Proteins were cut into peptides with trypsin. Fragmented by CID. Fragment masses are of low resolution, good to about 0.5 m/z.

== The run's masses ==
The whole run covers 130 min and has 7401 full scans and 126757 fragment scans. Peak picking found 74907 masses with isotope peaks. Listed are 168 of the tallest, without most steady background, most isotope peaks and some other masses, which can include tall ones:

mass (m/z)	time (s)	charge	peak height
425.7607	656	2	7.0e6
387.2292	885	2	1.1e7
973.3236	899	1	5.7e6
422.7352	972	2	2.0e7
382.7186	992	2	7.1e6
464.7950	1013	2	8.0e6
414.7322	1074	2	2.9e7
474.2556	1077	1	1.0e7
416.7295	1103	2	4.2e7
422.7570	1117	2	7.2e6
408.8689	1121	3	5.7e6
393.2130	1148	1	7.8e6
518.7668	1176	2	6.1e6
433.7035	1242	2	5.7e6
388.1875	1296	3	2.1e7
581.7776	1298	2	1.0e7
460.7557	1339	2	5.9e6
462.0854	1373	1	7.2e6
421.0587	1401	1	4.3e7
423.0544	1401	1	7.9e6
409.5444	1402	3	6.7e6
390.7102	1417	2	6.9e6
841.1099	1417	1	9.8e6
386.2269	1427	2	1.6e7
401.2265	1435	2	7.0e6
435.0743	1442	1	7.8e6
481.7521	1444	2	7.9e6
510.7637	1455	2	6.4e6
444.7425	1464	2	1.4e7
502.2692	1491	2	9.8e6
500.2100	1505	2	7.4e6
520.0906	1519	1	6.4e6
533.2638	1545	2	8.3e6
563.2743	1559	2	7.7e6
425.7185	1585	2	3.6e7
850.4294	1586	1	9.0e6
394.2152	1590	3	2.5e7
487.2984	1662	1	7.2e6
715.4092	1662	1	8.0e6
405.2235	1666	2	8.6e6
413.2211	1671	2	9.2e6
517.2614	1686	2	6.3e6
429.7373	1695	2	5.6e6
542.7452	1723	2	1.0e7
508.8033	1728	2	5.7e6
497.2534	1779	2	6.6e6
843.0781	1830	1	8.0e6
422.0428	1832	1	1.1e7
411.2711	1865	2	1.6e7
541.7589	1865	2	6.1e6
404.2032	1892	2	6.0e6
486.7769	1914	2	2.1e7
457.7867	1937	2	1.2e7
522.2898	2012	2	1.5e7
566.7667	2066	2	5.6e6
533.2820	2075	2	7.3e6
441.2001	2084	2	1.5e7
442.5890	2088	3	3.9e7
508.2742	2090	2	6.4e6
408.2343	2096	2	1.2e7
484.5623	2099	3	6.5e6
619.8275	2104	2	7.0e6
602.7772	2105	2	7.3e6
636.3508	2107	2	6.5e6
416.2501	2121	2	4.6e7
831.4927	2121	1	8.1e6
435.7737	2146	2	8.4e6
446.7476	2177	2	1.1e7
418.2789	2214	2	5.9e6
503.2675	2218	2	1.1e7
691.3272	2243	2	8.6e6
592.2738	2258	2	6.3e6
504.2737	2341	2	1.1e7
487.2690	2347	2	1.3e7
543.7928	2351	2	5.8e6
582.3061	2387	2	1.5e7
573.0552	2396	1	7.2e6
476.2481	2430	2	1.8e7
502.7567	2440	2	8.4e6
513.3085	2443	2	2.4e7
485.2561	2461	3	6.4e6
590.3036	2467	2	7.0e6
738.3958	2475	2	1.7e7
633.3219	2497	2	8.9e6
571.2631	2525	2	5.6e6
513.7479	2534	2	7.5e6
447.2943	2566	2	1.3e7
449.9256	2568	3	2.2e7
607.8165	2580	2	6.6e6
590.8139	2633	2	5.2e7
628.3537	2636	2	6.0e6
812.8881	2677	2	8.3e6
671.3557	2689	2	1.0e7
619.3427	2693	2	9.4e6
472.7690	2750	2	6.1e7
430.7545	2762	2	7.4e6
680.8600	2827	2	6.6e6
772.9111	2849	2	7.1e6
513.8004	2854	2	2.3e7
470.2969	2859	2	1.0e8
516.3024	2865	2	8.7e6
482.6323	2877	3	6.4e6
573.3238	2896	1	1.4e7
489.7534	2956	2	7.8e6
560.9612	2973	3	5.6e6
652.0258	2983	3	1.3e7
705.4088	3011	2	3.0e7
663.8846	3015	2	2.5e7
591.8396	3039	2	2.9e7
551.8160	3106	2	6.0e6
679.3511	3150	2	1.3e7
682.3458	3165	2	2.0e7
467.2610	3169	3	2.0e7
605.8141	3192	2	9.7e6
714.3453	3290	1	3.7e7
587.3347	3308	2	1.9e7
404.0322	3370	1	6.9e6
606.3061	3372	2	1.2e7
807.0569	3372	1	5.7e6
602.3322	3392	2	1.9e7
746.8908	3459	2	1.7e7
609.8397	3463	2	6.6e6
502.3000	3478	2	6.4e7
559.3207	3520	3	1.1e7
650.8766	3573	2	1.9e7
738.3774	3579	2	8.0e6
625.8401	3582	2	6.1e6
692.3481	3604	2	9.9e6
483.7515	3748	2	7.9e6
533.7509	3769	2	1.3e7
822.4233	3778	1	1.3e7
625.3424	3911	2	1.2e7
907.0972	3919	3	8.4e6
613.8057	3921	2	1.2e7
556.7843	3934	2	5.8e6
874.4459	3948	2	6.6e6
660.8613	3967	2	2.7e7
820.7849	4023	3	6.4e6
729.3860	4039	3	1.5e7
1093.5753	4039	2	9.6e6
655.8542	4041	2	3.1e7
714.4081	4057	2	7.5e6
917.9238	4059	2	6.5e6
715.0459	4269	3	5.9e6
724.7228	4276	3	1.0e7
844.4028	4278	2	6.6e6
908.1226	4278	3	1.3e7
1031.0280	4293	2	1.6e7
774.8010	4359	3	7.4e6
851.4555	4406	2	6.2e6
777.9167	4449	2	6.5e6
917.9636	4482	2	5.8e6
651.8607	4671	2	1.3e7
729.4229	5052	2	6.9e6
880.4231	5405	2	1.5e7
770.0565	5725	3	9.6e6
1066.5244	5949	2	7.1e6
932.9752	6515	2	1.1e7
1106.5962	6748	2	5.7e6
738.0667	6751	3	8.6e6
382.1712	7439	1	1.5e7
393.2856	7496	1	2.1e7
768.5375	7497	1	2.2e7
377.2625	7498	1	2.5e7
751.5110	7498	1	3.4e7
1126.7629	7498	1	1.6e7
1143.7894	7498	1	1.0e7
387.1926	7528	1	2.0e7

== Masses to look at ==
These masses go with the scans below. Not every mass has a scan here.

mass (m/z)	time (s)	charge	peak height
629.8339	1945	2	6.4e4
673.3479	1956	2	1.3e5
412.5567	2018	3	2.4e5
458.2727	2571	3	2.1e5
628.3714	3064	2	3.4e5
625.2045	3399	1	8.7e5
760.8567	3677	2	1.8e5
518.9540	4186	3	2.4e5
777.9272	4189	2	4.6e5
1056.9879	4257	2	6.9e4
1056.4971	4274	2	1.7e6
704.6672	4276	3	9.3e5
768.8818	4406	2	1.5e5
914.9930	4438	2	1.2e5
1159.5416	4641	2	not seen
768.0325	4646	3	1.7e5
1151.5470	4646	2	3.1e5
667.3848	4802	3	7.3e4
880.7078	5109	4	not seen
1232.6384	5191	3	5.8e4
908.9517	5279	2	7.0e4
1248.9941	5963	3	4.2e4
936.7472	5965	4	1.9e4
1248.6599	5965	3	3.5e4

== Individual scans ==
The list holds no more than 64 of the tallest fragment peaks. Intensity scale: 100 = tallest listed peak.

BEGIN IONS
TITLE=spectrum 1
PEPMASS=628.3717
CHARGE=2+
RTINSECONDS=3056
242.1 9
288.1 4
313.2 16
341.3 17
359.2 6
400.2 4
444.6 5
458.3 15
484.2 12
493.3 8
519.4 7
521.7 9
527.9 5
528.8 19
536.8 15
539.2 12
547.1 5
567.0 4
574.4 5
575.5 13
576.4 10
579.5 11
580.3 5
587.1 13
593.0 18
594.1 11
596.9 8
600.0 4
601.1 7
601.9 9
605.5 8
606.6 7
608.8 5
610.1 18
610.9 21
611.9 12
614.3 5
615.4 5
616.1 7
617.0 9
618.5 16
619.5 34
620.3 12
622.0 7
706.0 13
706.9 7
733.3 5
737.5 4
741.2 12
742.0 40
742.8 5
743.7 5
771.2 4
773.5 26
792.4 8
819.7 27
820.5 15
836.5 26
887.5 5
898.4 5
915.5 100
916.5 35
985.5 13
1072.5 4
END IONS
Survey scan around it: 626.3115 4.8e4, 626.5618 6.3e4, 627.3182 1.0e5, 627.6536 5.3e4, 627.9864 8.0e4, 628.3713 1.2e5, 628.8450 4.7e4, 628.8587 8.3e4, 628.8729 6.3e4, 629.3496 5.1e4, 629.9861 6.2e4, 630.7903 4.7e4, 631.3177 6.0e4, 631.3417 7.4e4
Assignments:
519.4  y5
618.5  y6 +V
915.5  y9 +PSL
458.3  y9^2
242.1  b3 +LGA
341.3  b4 +V
737.5  b8
836.5  b9 +V
898.4  y9-NH3
313.2  a4
619.5  prec-H2O^2
916.5  y9+i
Ranking:
- LGAVPSLVVSSAR | highly likely

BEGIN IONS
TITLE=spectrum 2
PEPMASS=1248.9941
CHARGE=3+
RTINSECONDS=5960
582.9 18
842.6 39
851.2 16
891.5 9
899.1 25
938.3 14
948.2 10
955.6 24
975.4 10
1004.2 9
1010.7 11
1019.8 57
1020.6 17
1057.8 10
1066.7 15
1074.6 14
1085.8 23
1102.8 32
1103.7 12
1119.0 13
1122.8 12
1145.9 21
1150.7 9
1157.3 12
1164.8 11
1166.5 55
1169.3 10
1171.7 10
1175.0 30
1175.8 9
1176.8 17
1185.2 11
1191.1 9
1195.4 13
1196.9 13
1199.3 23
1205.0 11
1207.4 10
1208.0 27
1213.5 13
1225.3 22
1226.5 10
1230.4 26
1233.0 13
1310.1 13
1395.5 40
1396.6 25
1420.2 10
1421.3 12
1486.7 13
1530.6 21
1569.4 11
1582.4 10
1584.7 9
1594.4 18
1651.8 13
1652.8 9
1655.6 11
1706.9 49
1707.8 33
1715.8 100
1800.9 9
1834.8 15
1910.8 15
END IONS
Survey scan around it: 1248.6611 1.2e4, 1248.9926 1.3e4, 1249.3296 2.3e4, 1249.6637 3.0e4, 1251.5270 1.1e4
Assignments:
1074.6  y9
1395.5  y12 +FSS
1706.9  y15 +PTI
1834.8  y16 +Q
1420.2  y25^2
899.1  b17^2
955.6  b18^2 +L
1119.0  b21^2 +QPT
1175.0  b22^2 +I
1594.4  b29^2
1651.8  b30^2 +N
1715.8  b31^2 +Q
1010.7  b19-H2O^2
1019.8  b19^2 or b10
1396.6  y12+i
1707.8  y15+i
Ranking:
- LDGALTHVVIPAFDIAYLQPTIFSSFQLENQPAK isolated at M+1 | highly likely

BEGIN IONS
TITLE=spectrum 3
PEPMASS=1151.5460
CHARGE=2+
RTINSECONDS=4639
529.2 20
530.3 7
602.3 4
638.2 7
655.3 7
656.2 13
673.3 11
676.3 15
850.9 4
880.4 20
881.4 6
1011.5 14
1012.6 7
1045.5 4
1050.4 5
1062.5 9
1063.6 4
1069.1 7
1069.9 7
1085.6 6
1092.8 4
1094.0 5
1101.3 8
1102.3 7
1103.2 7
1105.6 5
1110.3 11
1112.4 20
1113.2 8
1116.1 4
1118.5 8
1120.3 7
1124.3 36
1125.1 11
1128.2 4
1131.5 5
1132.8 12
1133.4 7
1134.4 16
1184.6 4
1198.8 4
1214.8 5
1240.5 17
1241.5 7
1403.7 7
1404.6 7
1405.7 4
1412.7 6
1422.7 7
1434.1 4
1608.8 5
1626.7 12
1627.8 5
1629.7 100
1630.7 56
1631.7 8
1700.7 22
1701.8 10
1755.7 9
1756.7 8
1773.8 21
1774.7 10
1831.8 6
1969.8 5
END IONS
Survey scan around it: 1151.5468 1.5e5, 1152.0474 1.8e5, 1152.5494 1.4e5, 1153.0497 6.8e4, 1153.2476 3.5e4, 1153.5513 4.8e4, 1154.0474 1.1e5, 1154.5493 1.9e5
Assignments:
529.2  y5
676.3  y6 +F
880.4  y8 +GF
1011.5  y9 +M
1112.4  y10 +T
1240.5  y12 +GA
1403.7  y13 +Y
1629.7  y15 +PE
1700.7  y16 +A
850.9  y16^2
1831.8  y17 +M
1116.1  y21^2
602.3  b6
673.3  b7 +A
1062.5  b10 +PEY
1422.7  b14
1626.7  b16 +GF
1773.8  b17 +F
1969.8  b19 +PV
655.3  b7-H2O
656.2  b7-NH3
1045.5  b10-NH3
1404.6  b14-H2O
1608.8  b16-H2O
1755.7  b17-H2O
530.3  y5+i
1012.6  y9+i
1063.6  b10+i
1113.2  y10+i
1241.5  y12+i
1627.8  b16+i
1630.7  y15+i
1701.8  y16+i
1756.7  b17-H2O+i
1774.7  b17+i
Ranking:
- ATIANMAPEYGATMGFFPVDAK | almost certain

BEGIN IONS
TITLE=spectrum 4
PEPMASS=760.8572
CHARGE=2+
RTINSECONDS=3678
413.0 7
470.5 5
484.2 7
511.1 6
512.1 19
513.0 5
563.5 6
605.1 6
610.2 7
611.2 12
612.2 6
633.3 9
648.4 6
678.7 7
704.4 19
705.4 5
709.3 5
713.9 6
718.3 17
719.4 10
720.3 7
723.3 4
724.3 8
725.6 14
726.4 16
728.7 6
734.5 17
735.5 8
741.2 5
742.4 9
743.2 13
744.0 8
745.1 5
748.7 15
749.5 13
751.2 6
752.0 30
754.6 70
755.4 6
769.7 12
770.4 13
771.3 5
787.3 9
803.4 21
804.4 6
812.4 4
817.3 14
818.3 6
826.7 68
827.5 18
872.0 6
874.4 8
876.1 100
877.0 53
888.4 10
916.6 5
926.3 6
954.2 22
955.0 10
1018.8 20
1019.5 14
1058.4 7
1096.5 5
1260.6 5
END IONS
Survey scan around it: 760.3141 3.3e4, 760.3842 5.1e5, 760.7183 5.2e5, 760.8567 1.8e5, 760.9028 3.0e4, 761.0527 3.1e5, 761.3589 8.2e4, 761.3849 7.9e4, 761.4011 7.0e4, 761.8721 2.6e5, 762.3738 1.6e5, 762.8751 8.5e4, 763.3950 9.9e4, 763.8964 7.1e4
Assignments:
633.3  y6
704.4  y7 +A
803.4  y8 +V
916.6  y9 +I
605.1  b5
718.3  b6 +I
817.3  b7 +V
888.4  b8 +A
1260.6  b12
752.0  prec-H2O^2
719.4  b6+i
804.4  y8+i
818.3  b7+i
Ranking:
- [Gln->pyro-Glu]-QSDC[Carbamidomethyl]MIVAGTLTNK | highly likely

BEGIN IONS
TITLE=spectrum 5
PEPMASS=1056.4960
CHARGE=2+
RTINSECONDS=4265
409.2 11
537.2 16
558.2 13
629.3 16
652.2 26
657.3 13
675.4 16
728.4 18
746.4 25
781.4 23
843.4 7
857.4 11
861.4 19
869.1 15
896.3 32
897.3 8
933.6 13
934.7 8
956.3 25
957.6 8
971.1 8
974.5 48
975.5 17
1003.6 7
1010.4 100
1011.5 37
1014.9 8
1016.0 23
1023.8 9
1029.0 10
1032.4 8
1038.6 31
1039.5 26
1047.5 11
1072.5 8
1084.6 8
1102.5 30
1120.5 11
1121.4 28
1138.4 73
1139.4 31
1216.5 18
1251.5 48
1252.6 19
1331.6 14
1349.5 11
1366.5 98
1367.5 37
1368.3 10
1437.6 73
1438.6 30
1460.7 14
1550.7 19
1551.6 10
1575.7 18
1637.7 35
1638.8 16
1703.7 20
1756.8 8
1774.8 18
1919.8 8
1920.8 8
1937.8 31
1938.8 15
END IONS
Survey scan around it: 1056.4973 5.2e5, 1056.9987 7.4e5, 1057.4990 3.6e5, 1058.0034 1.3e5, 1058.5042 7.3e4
Assignments:
409.2  y3 +AYR
537.2  y4 +Q
652.2  y5 +D
781.4  y6 +E
896.3  y7 +D
1010.4  y8 +N
1138.4  y9 +Q
1251.5  y10 +L
1366.5  y11 +D
1437.6  y12 +A
1550.7  y13 +L
1637.7  y14 +S
869.1  y15^2 +V
933.6  y16^2 +E
675.4  b6
746.4  b7 +A
861.4  b8 +D
974.5  b9 +L
1102.5  b10 +Q
1216.5  b11 +N
1331.6  b12 +D
1460.7  b13 +E
1575.7  b14 +D
1703.7  b15 +Q
1774.8  b16 +A
1937.8  b17 +Y
1120.5  y9-H2O
1121.4  y9-NH3
1349.5  y11-NH3
657.3  b6-H2O
728.4  b7-H2O
843.4  b8-H2O
1084.6  b10-H2O
1756.8  b16-H2O
1919.8  b17-H2O
1047.5  prec-H2O^2
897.3  y7+i
975.5  b9+i
1011.5  y8+i
1139.4  y9+i
1252.6  y10+i
1367.5  y11+i
1438.6  y12+i
1551.6  y13+i
1638.8  y14+i
1938.8  b17+i
Ranking:
- VFEVSLADLQNDEDQAYR | almost certain

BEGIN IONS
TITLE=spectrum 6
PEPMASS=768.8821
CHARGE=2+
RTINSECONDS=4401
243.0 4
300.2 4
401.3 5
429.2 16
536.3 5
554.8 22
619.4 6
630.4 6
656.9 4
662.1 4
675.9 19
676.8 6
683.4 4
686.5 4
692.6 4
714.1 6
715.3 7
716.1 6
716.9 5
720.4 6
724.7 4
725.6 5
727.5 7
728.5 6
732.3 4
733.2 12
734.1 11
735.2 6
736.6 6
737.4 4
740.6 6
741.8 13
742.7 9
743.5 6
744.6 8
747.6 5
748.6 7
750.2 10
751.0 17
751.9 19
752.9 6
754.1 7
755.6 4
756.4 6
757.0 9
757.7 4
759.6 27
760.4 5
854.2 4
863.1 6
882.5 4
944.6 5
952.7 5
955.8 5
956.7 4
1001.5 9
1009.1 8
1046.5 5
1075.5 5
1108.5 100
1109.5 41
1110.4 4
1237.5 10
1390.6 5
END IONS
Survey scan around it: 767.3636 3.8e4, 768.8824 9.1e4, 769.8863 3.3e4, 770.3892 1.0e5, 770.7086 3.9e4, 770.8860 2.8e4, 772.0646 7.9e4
Assignments:
536.3  y4
683.4  y5 +F
882.5  y7 +QA
1108.5  y9 +PE
554.8  y9^2
1237.5  y10 +E
619.4  y10^2
675.9  y11^2 +L
300.2  b3 +GEL
429.2  b4 +E
854.2  b8
1001.5  b9 +F
1390.6  b12 +ELF
401.3  a4
759.6  prec-H2O^2
1109.5  y9+i
Ranking:
- GELEPEQAFELFK | almost certain

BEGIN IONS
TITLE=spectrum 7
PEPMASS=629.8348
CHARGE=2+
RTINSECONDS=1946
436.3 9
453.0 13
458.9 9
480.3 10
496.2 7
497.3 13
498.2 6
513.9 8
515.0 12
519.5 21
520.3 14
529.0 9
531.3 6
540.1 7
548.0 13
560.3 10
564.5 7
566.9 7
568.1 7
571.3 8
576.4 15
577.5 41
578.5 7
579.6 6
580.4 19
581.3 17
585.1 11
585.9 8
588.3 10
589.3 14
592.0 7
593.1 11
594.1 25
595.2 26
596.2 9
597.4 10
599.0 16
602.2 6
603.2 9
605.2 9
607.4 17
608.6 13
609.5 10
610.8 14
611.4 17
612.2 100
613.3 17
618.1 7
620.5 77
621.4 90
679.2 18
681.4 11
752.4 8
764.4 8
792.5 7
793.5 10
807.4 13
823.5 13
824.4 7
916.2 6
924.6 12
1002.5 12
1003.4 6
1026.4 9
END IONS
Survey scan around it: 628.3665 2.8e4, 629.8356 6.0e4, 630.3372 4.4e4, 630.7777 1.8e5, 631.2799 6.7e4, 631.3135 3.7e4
Assignments:
436.3  y4
679.2  y7 +TAA
792.5  y8 +L
1002.5  y10 +PL
580.4  b5
681.4  b6 +T
752.4  b7 +A
823.5  b8 +A
924.6  b9 +T
577.5  b11^2 +DN
620.5  prec-H2O^2
824.4  b8+i
1003.4  y10+i
Ranking:
- KQPLLTAATDNS | almost certain

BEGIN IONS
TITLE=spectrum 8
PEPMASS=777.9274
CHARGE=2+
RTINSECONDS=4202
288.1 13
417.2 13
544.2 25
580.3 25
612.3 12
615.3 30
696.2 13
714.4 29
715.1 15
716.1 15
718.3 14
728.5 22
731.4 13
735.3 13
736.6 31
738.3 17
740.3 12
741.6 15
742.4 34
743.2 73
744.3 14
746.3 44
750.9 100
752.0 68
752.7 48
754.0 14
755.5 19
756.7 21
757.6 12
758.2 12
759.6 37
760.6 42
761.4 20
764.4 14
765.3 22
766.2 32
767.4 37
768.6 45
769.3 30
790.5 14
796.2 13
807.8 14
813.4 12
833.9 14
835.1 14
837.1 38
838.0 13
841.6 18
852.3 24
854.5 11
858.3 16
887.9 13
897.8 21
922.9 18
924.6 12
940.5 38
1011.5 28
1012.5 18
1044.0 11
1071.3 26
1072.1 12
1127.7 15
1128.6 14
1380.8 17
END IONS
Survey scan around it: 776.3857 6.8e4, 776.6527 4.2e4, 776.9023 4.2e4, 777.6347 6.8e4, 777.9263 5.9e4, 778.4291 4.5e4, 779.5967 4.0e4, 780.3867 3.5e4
Assignments:
728.5  y6
841.6  y7 +L
742.4  y13^2
714.4  b7
1380.8  b13
696.2  b7-H2O
288.1  y2 or a3
544.2  b5 or y4
615.3  b6 or y5
940.5  y8 or b9
1011.5  b10 or y9
768.6  prec-H2O^2
Ranking:
- AEDLDAVLLAQQLR | almost certain

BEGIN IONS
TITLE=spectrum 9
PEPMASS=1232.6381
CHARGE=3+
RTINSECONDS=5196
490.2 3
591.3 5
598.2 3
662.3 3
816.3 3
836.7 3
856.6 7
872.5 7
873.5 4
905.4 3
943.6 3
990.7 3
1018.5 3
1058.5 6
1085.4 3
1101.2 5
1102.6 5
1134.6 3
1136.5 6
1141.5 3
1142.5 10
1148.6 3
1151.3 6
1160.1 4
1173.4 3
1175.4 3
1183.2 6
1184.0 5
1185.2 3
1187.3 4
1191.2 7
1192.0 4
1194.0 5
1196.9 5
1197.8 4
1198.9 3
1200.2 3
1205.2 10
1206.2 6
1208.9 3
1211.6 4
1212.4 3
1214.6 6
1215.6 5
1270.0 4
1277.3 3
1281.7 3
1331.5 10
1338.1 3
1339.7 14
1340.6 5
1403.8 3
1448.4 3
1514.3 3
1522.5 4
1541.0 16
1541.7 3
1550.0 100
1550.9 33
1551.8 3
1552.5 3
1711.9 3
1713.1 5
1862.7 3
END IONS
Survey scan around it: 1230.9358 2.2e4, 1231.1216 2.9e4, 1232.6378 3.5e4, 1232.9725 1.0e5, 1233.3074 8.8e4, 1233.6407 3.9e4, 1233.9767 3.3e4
Assignments:
490.2  y4
591.3  y5 +T
662.3  y6 +A
872.5  y8 +PI
943.6  y9 +A
1058.5  y10 +D
1711.9  y19
856.6  y19^2
1191.2  y27^2
1339.7  y30^2 +PVT
1550.0  y34^2
1713.1  y37^2 +PTQ
598.2  b6
905.4  b9 +PPL
1018.5  b10 +L
1214.6  b12 +PV
1211.6  y12-NH3
1331.5  y30-NH3^2
1541.0  y34-H2O^2
873.5  y8+i
1215.6  b12+i
Ranking:
- [Acetyl]-ASAPTQPPLLPVTNPTAAGSAPASGGGGGLDAPIATPAFR | highly likely

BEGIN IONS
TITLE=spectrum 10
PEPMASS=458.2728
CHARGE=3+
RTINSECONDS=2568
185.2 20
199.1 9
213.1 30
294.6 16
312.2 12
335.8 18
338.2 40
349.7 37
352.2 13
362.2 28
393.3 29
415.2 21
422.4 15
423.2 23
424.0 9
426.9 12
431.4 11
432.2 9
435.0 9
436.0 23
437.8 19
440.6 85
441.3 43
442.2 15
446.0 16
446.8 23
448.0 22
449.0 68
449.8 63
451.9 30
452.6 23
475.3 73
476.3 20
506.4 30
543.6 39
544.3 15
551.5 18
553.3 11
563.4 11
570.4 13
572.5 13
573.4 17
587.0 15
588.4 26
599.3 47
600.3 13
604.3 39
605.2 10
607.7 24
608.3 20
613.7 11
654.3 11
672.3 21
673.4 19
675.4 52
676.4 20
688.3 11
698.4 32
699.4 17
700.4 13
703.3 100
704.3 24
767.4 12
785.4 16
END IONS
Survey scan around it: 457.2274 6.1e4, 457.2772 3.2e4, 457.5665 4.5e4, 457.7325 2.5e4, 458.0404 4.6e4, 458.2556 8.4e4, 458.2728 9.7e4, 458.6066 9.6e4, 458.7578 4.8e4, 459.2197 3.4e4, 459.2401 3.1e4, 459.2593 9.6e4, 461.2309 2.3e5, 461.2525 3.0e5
Assignments:
362.2  y3 +QSK
475.3  y4 +L
588.4  y5 +I
675.4  y6 +S
338.2  y6^2
573.4  y10^2
599.3  b5
698.4  b6 +V
349.7  b6^2
785.4  b7 +S
393.3  b7^2
506.4  b9^2 +IL
767.4  b7-H2O
570.4  b10^2 or y5-H2O
476.3  y4+i
600.3  b5+i
676.4  y6+i
699.4  b6+i
Ranking:
- KVLEEVSILQSK | almost certain

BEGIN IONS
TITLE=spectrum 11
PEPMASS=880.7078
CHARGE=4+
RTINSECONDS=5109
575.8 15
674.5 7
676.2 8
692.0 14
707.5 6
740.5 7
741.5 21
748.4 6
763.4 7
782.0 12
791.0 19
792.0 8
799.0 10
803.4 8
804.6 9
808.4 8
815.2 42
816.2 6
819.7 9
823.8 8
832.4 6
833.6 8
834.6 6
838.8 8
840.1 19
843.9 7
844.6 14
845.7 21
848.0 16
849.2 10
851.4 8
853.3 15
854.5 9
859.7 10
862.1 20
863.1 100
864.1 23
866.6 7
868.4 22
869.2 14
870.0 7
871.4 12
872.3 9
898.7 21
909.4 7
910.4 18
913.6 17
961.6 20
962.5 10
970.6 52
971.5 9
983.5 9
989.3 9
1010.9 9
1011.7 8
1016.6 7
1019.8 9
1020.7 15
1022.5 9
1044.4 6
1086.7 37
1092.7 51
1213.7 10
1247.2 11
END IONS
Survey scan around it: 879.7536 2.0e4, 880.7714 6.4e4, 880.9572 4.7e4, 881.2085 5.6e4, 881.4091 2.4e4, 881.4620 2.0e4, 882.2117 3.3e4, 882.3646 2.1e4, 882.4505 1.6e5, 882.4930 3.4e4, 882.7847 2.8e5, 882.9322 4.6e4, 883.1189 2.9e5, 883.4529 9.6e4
Assignments:
863.1  y17^2
575.8  y17^3
913.6  y18^2 +T
970.6  y19^2 +N
843.9  y24^3
1022.5  y29^3
1092.7  y31^3 +PL
692.0  b12^2
791.0  b14^2 +VV
848.0  b15^2 +N
898.7  b16^2 +T
741.5  b7 or b13^2
Ranking:
- MNPLVSVLHLYDVVNTPGVTADISHMNTGAVVR | highly likely

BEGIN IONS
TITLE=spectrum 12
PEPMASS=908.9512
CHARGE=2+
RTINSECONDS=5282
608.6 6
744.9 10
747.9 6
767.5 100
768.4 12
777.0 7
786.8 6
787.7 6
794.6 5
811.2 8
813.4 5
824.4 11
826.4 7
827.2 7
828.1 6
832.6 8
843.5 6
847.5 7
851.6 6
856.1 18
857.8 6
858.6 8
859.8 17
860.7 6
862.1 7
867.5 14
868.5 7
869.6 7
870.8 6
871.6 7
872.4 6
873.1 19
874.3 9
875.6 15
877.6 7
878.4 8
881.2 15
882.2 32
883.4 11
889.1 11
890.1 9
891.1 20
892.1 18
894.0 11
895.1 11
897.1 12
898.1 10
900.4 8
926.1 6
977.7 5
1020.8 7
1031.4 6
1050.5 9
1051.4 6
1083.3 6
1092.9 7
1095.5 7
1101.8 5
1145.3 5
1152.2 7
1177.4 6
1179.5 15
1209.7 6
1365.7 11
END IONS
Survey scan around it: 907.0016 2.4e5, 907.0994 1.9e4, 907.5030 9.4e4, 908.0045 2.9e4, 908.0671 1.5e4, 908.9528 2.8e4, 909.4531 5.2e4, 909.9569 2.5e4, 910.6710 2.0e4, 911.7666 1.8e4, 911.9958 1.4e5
Assignments:
1050.5  y9
1179.5  y10 +E
1365.7  y11 +W
882.2  b8
767.5  b7 or y13^2
1051.4  y9+i
Ranking:
- LGLPAWEDC[Carbamidomethyl]LMAAIEK | highly likely

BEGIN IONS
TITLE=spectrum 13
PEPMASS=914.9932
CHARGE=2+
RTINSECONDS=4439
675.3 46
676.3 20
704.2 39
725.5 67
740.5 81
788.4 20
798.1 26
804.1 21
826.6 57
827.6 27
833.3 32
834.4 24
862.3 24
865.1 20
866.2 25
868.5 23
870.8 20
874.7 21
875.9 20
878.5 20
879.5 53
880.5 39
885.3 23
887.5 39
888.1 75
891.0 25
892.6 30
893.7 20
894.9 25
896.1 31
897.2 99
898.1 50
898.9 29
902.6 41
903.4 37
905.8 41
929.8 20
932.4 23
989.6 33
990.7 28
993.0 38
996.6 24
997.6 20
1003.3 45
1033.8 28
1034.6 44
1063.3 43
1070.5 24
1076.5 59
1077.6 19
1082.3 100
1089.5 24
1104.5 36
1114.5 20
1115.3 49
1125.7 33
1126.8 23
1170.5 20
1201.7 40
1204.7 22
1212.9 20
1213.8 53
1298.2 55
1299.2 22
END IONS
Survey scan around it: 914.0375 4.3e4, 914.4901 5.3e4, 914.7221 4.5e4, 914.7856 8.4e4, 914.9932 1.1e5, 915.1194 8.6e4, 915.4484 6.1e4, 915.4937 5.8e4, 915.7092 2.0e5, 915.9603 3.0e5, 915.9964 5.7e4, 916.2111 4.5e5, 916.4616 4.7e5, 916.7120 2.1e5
Assignments:
725.5  y6
826.6  y7 +T
996.6  y9 +VA
1125.7  y10 +E
740.5  y14^2
798.1  y15^2 +D
704.2  b7
833.3  b8 +E
932.4  b9 +V
1003.3  b10 +A
1104.5  b11 +T
1201.7  b12 +P
905.8  prec-H2O^2
827.6  y7+i
997.6  y9+i
1126.8  y10+i
Ranking:
- SFDPSGLEVATPVLLQR | almost certain

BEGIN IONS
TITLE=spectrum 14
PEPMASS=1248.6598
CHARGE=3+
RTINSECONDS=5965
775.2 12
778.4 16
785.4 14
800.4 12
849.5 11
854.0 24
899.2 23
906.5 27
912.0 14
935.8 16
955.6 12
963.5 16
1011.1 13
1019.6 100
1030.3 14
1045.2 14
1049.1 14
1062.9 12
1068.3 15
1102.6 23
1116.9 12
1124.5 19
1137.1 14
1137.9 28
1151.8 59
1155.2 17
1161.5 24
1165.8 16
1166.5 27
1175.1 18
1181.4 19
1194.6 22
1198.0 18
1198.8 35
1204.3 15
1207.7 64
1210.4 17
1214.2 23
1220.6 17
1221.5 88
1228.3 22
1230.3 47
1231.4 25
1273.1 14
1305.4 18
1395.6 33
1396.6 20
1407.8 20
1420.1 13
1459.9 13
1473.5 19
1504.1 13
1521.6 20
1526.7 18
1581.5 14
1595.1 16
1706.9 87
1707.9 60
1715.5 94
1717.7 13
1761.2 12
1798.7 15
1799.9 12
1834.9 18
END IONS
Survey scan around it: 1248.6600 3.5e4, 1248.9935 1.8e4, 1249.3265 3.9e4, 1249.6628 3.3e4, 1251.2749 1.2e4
Assignments:
1161.5  y10
1395.6  y12 +FS
1706.9  y15 +PTI
854.0  y15^2
1834.9  y16 +Q
906.5  b9
899.2  b17^2
955.6  b18^2 +L
1068.3  b20^2 +QP
1175.1  b22^2 +TI
1473.5  b27^2
1715.5  b31^2
1019.6  b10 or b19^2
1396.6  y12+i
1707.9  y15+i
Ranking:
- LDGALTHVVIPAFDIAYLQPTIFSSFQLENQPAK | highly likely

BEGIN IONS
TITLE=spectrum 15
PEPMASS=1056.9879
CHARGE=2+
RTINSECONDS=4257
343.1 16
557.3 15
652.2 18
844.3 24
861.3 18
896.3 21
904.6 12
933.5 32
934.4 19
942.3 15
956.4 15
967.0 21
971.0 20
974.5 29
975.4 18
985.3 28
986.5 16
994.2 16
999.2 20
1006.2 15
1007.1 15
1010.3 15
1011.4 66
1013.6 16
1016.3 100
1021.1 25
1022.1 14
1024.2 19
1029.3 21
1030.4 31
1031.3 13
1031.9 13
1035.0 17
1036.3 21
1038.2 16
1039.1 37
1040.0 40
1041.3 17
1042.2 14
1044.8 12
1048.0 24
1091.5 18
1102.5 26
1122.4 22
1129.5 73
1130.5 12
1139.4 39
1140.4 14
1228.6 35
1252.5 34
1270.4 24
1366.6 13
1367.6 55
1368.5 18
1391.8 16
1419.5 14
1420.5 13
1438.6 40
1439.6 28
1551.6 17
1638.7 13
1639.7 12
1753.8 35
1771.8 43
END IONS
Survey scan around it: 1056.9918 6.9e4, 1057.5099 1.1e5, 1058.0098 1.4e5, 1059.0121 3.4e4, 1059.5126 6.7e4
Against scan 5, the neutral mass is about 0.98 Da heavier. The peaks in common include scan 5's b8, b9, b10, y5 and y7.
Assignments:
652.2  y5
896.3  y7 +DE
1011.4  y8 +N[Deamidated]
1139.4  y9 +Q
1252.5  y10 +L
1367.6  y11 +D
1438.6  y12 +A
1551.6  y13 +L
1638.7  y14 +S
861.3  b8
974.5  b9 +L
1102.5  b10 +Q
1122.4  y9-NH3
1048.0  prec-H2O^2
975.4  b9+i
1140.4  y9+i
1368.5  y11+i
1439.6  y12+i
1639.7  y14+i
Ranking:
- VFEVSLADLQN[Deamidated]DEDQAYR | almost certain

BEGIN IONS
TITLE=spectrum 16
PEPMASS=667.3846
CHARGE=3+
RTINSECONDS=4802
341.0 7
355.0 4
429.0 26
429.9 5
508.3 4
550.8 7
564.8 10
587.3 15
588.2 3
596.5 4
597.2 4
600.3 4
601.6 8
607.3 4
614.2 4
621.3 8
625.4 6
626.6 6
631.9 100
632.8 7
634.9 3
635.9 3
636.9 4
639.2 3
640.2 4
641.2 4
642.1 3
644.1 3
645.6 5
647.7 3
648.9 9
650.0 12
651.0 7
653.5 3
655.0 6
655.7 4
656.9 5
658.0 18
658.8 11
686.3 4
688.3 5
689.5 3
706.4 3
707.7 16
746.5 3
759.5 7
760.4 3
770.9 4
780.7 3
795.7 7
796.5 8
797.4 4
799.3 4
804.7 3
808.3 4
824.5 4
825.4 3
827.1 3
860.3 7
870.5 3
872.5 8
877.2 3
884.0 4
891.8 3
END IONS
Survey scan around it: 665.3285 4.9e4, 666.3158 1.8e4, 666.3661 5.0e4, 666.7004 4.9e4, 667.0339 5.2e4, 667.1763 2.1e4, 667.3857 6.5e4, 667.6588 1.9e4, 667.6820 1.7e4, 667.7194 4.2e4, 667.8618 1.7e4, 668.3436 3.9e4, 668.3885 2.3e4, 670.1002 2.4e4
Assignments:
688.3  y6
759.5  y7 +A
872.5  y8 +I
564.8  b10^2
621.3  b11^2 +I
689.5  y6+i
760.4  y7+i
Ranking:
- LPDLVEHNPLIAVELLSK | highly likely

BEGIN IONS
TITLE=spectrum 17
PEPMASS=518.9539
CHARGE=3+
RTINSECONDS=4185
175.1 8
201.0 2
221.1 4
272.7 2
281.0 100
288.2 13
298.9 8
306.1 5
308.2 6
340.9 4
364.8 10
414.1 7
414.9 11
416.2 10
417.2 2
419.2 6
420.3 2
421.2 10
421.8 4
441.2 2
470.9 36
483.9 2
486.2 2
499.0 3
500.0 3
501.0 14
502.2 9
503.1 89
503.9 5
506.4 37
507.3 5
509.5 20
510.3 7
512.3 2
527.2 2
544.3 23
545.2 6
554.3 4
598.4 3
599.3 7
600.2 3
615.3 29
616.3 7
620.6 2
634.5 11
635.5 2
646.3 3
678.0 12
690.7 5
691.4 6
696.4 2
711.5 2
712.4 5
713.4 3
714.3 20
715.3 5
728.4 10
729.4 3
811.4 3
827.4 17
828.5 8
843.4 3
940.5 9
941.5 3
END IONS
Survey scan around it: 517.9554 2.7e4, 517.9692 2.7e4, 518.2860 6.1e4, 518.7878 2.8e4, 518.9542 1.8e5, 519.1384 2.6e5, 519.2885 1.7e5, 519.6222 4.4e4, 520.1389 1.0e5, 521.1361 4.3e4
Assignments:
175.1  y1 +R
288.2  y2 +L
416.2  y3 +Q
544.3  y4 +Q
615.3  y5 +A
728.4  y6 +L
364.8  y6^2
421.2  y7^2 +L
678.0  y12^2
201.0  b2 +AE
714.3  b7
827.4  b8 +L
634.5  b12^2
470.9  y8^2 or b9^2
506.4  b10^2 or y9^2
940.5  b9 or y8
417.2  y3+i
545.2  y4+i
616.3  y5+i
715.3  b7+i
729.4  y6+i
828.5  b8+i
Ranking:
- AEDLDAVLLAQQLR | almost certain

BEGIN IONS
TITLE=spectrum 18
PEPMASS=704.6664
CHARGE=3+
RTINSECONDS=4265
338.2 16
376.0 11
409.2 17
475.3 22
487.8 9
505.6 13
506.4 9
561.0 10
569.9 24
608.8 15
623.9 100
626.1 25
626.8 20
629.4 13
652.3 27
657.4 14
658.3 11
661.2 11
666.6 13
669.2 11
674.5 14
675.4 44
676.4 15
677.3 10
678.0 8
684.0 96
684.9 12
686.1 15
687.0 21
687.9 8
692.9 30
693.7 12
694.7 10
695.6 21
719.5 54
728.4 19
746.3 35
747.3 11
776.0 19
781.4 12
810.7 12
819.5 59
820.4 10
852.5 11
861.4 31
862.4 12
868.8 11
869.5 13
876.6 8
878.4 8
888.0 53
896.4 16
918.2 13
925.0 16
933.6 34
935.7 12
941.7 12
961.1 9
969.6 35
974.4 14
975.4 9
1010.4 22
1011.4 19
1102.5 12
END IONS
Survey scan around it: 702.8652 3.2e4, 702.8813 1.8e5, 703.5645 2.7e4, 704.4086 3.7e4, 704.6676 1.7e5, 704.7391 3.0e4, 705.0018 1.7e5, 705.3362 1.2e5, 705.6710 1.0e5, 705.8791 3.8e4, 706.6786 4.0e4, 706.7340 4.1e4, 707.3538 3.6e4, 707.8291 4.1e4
The same neutral mass as scan 5, in a different charge state and at about the same time. Shared peaks include that scan's b8, b10, y3, y5, y6, y7, y8 and y16^2.
Assignments:
338.2  y2 +YR
409.2  y3 +A
652.3  y5 +DQ
781.4  y6 +E
896.4  y7 +D
1010.4  y8 +N
569.9  y9^2 +Q
684.0  y11^2 +DL
719.5  y12^2 +A
776.0  y13^2 +L
819.5  y14^2 +S
933.6  y16^2 +EV
475.3  b4
675.4  b6 +SL
746.3  b7 +A
861.4  b8 +D
487.8  b9^2 +L
1102.5  b10 +Q
608.8  b11^2 +N
666.6  b12^2 +D
852.5  b15^2 +EDQ
888.0  b16^2 +A
969.6  b17^2 +Y
878.4  y7-H2O
728.4  b7-H2O
657.4  b6-H2O or b12-H2O^2
676.4  b6+i
747.3  b7+i
862.4  b8+i
Ranking:
- VFEVSLADLQNDEDQAYR | almost certain

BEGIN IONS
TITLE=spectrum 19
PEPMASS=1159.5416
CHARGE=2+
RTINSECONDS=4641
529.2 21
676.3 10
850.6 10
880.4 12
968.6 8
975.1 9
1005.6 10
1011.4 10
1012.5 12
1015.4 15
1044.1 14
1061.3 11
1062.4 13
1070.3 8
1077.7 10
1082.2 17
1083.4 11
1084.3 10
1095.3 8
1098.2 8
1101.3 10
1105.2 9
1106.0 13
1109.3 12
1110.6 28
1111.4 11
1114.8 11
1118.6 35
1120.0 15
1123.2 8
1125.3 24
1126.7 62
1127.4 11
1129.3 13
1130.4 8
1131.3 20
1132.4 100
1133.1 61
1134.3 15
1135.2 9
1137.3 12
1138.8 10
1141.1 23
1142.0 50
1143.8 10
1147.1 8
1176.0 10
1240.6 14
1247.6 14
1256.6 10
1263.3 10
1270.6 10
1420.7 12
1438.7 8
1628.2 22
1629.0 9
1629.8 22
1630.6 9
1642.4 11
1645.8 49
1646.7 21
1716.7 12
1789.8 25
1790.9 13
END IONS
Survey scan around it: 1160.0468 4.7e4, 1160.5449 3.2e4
Compared with scan 3, the neutral mass is about 15.99 Da heavier. The peaks in common include that scan's b10, y5, y6 and y8. Shifted by that mass: that scan's b14 to 1438.7, b17 to 1789.8, y12 to 1256.6, y15 to 1645.8, y16 to 1716.7.
Assignments:
529.2  y5
676.3  y6 +F
880.4  y8 +GF
1256.6  y12
1645.8  y15 +PEY
1716.7  y16 +A
1062.4  b10
1438.7  b14
1789.8  b17 +GFF
1110.6  y10-H2O
1420.7  b14-H2O
1111.4  y10-H2O+i
1646.7  y15+i
1790.9  b17+i
Ranking:
- ATIANMAPEYGATM[Oxidation]GFFPVDAK | highly likely

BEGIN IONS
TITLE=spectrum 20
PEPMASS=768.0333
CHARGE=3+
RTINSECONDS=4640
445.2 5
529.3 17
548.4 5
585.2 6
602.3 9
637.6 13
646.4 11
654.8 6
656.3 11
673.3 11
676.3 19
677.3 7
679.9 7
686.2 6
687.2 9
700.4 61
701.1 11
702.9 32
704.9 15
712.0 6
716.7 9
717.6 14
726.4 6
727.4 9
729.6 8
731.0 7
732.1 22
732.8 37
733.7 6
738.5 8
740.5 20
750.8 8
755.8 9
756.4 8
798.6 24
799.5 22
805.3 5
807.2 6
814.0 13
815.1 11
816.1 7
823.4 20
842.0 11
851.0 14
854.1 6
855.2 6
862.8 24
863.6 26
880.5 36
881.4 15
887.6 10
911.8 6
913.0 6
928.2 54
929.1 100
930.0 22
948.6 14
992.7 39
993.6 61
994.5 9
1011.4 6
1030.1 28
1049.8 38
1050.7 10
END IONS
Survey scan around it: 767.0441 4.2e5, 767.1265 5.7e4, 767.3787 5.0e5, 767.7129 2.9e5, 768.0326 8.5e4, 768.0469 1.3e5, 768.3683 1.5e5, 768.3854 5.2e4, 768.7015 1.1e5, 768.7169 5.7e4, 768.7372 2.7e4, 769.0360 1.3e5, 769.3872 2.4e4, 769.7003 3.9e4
The same neutral mass as scan 3, in a different charge state and at about the same time. The peaks in common include scan 3's b6, b7, y5, y6, y8, y9 and y16^2.
Assignments:
529.3  y5
676.3  y6 +F
823.4  y7 +F
880.5  y8 +G
1011.4  y9 +M
851.0  y16^2
602.3  b6
673.3  b7 +A
646.4  b13^2
712.0  b14^2 +M
740.5  b15^2 +G
814.0  b16^2 +F
887.6  b17^2 +F
585.2  b6-NH3
656.3  b7-NH3
677.3  y6+i
Ranking:
- ATIANMAPEYGATMGFFPVDAK | highly likely

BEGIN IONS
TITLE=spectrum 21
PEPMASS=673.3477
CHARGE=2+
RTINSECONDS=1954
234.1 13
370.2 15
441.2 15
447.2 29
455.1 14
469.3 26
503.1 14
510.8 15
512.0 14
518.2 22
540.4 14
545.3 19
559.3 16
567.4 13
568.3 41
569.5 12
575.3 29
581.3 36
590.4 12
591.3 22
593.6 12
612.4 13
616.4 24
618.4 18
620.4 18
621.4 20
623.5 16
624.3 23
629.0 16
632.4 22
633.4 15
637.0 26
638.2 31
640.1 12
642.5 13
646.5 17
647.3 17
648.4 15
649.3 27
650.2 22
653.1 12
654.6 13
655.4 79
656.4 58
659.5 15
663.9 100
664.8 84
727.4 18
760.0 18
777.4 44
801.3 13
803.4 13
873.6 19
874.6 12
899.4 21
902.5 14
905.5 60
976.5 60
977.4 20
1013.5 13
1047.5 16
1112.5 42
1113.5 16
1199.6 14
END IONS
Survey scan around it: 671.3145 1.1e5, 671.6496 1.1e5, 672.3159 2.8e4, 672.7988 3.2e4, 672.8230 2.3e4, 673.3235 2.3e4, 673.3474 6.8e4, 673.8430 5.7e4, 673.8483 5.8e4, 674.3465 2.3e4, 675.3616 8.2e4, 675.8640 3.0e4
Assignments:
234.1  y2 +SK
447.2  y4 +NV
518.2  y5 +A
649.3  y6 +M
777.4  y7 +Q
905.5  y8 +Q
976.5  y9 +A
1047.5  y10 +A
581.3  y11^2 +N
370.2  b4
441.2  b5 +A
899.4  b9
1013.5  b10 +N
1112.5  b11 +V
1199.6  b12 +S
663.9  prec-H2O^2
977.4  y9+i
1113.5  b11+i
Ranking:
- IANAAQQMANVSK | almost certain

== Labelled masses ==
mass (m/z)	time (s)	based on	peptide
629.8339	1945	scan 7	KQPLLTAATDNS
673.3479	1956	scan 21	IANAAQQMANVSK
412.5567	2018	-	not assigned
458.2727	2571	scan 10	KVLEEVSILQSK
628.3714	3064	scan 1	LGAVPSLVVSSAR
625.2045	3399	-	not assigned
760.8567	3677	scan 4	[Gln->pyro-Glu]-QSDC[Carbamidomethyl]MIVAGTLTNK
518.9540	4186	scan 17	AEDLDAVLLAQQLR
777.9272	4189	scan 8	AEDLDAVLLAQQLR
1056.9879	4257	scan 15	VFEVSLADLQN[Deamidated]DEDQAYR
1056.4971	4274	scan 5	VFEVSLADLQNDEDQAYR
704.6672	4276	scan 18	VFEVSLADLQNDEDQAYR
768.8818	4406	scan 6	GELEPEQAFELFK
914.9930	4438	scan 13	SFDPSGLEVATPVLLQR
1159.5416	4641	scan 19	ATIANMAPEYGATM[Oxidation]GFFPVDAK
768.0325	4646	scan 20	ATIANMAPEYGATMGFFPVDAK
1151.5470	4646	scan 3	ATIANMAPEYGATMGFFPVDAK
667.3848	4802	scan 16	LPDLVEHNPLIAVELLSK
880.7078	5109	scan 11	MNPLVSVLHLYDVVNTPGVTADISHMNTGAVVR
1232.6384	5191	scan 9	[Acetyl]-ASAPTQPPLLPVTNPTAAGSAPASGGGGGLDAPIATPAFR
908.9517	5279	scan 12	LGLPAWEDC[Carbamidomethyl]LMAAIEK
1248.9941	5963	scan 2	LDGALTHVVIPAFDIAYLQPTIFSSFQLENQPAK isolated at M+1
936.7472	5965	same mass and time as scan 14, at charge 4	LDGALTHVVIPAFDIAYLQPTIFSSFQLENQPAK
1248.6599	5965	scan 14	LDGALTHVVIPAFDIAYLQPTIFSSFQLENQPAK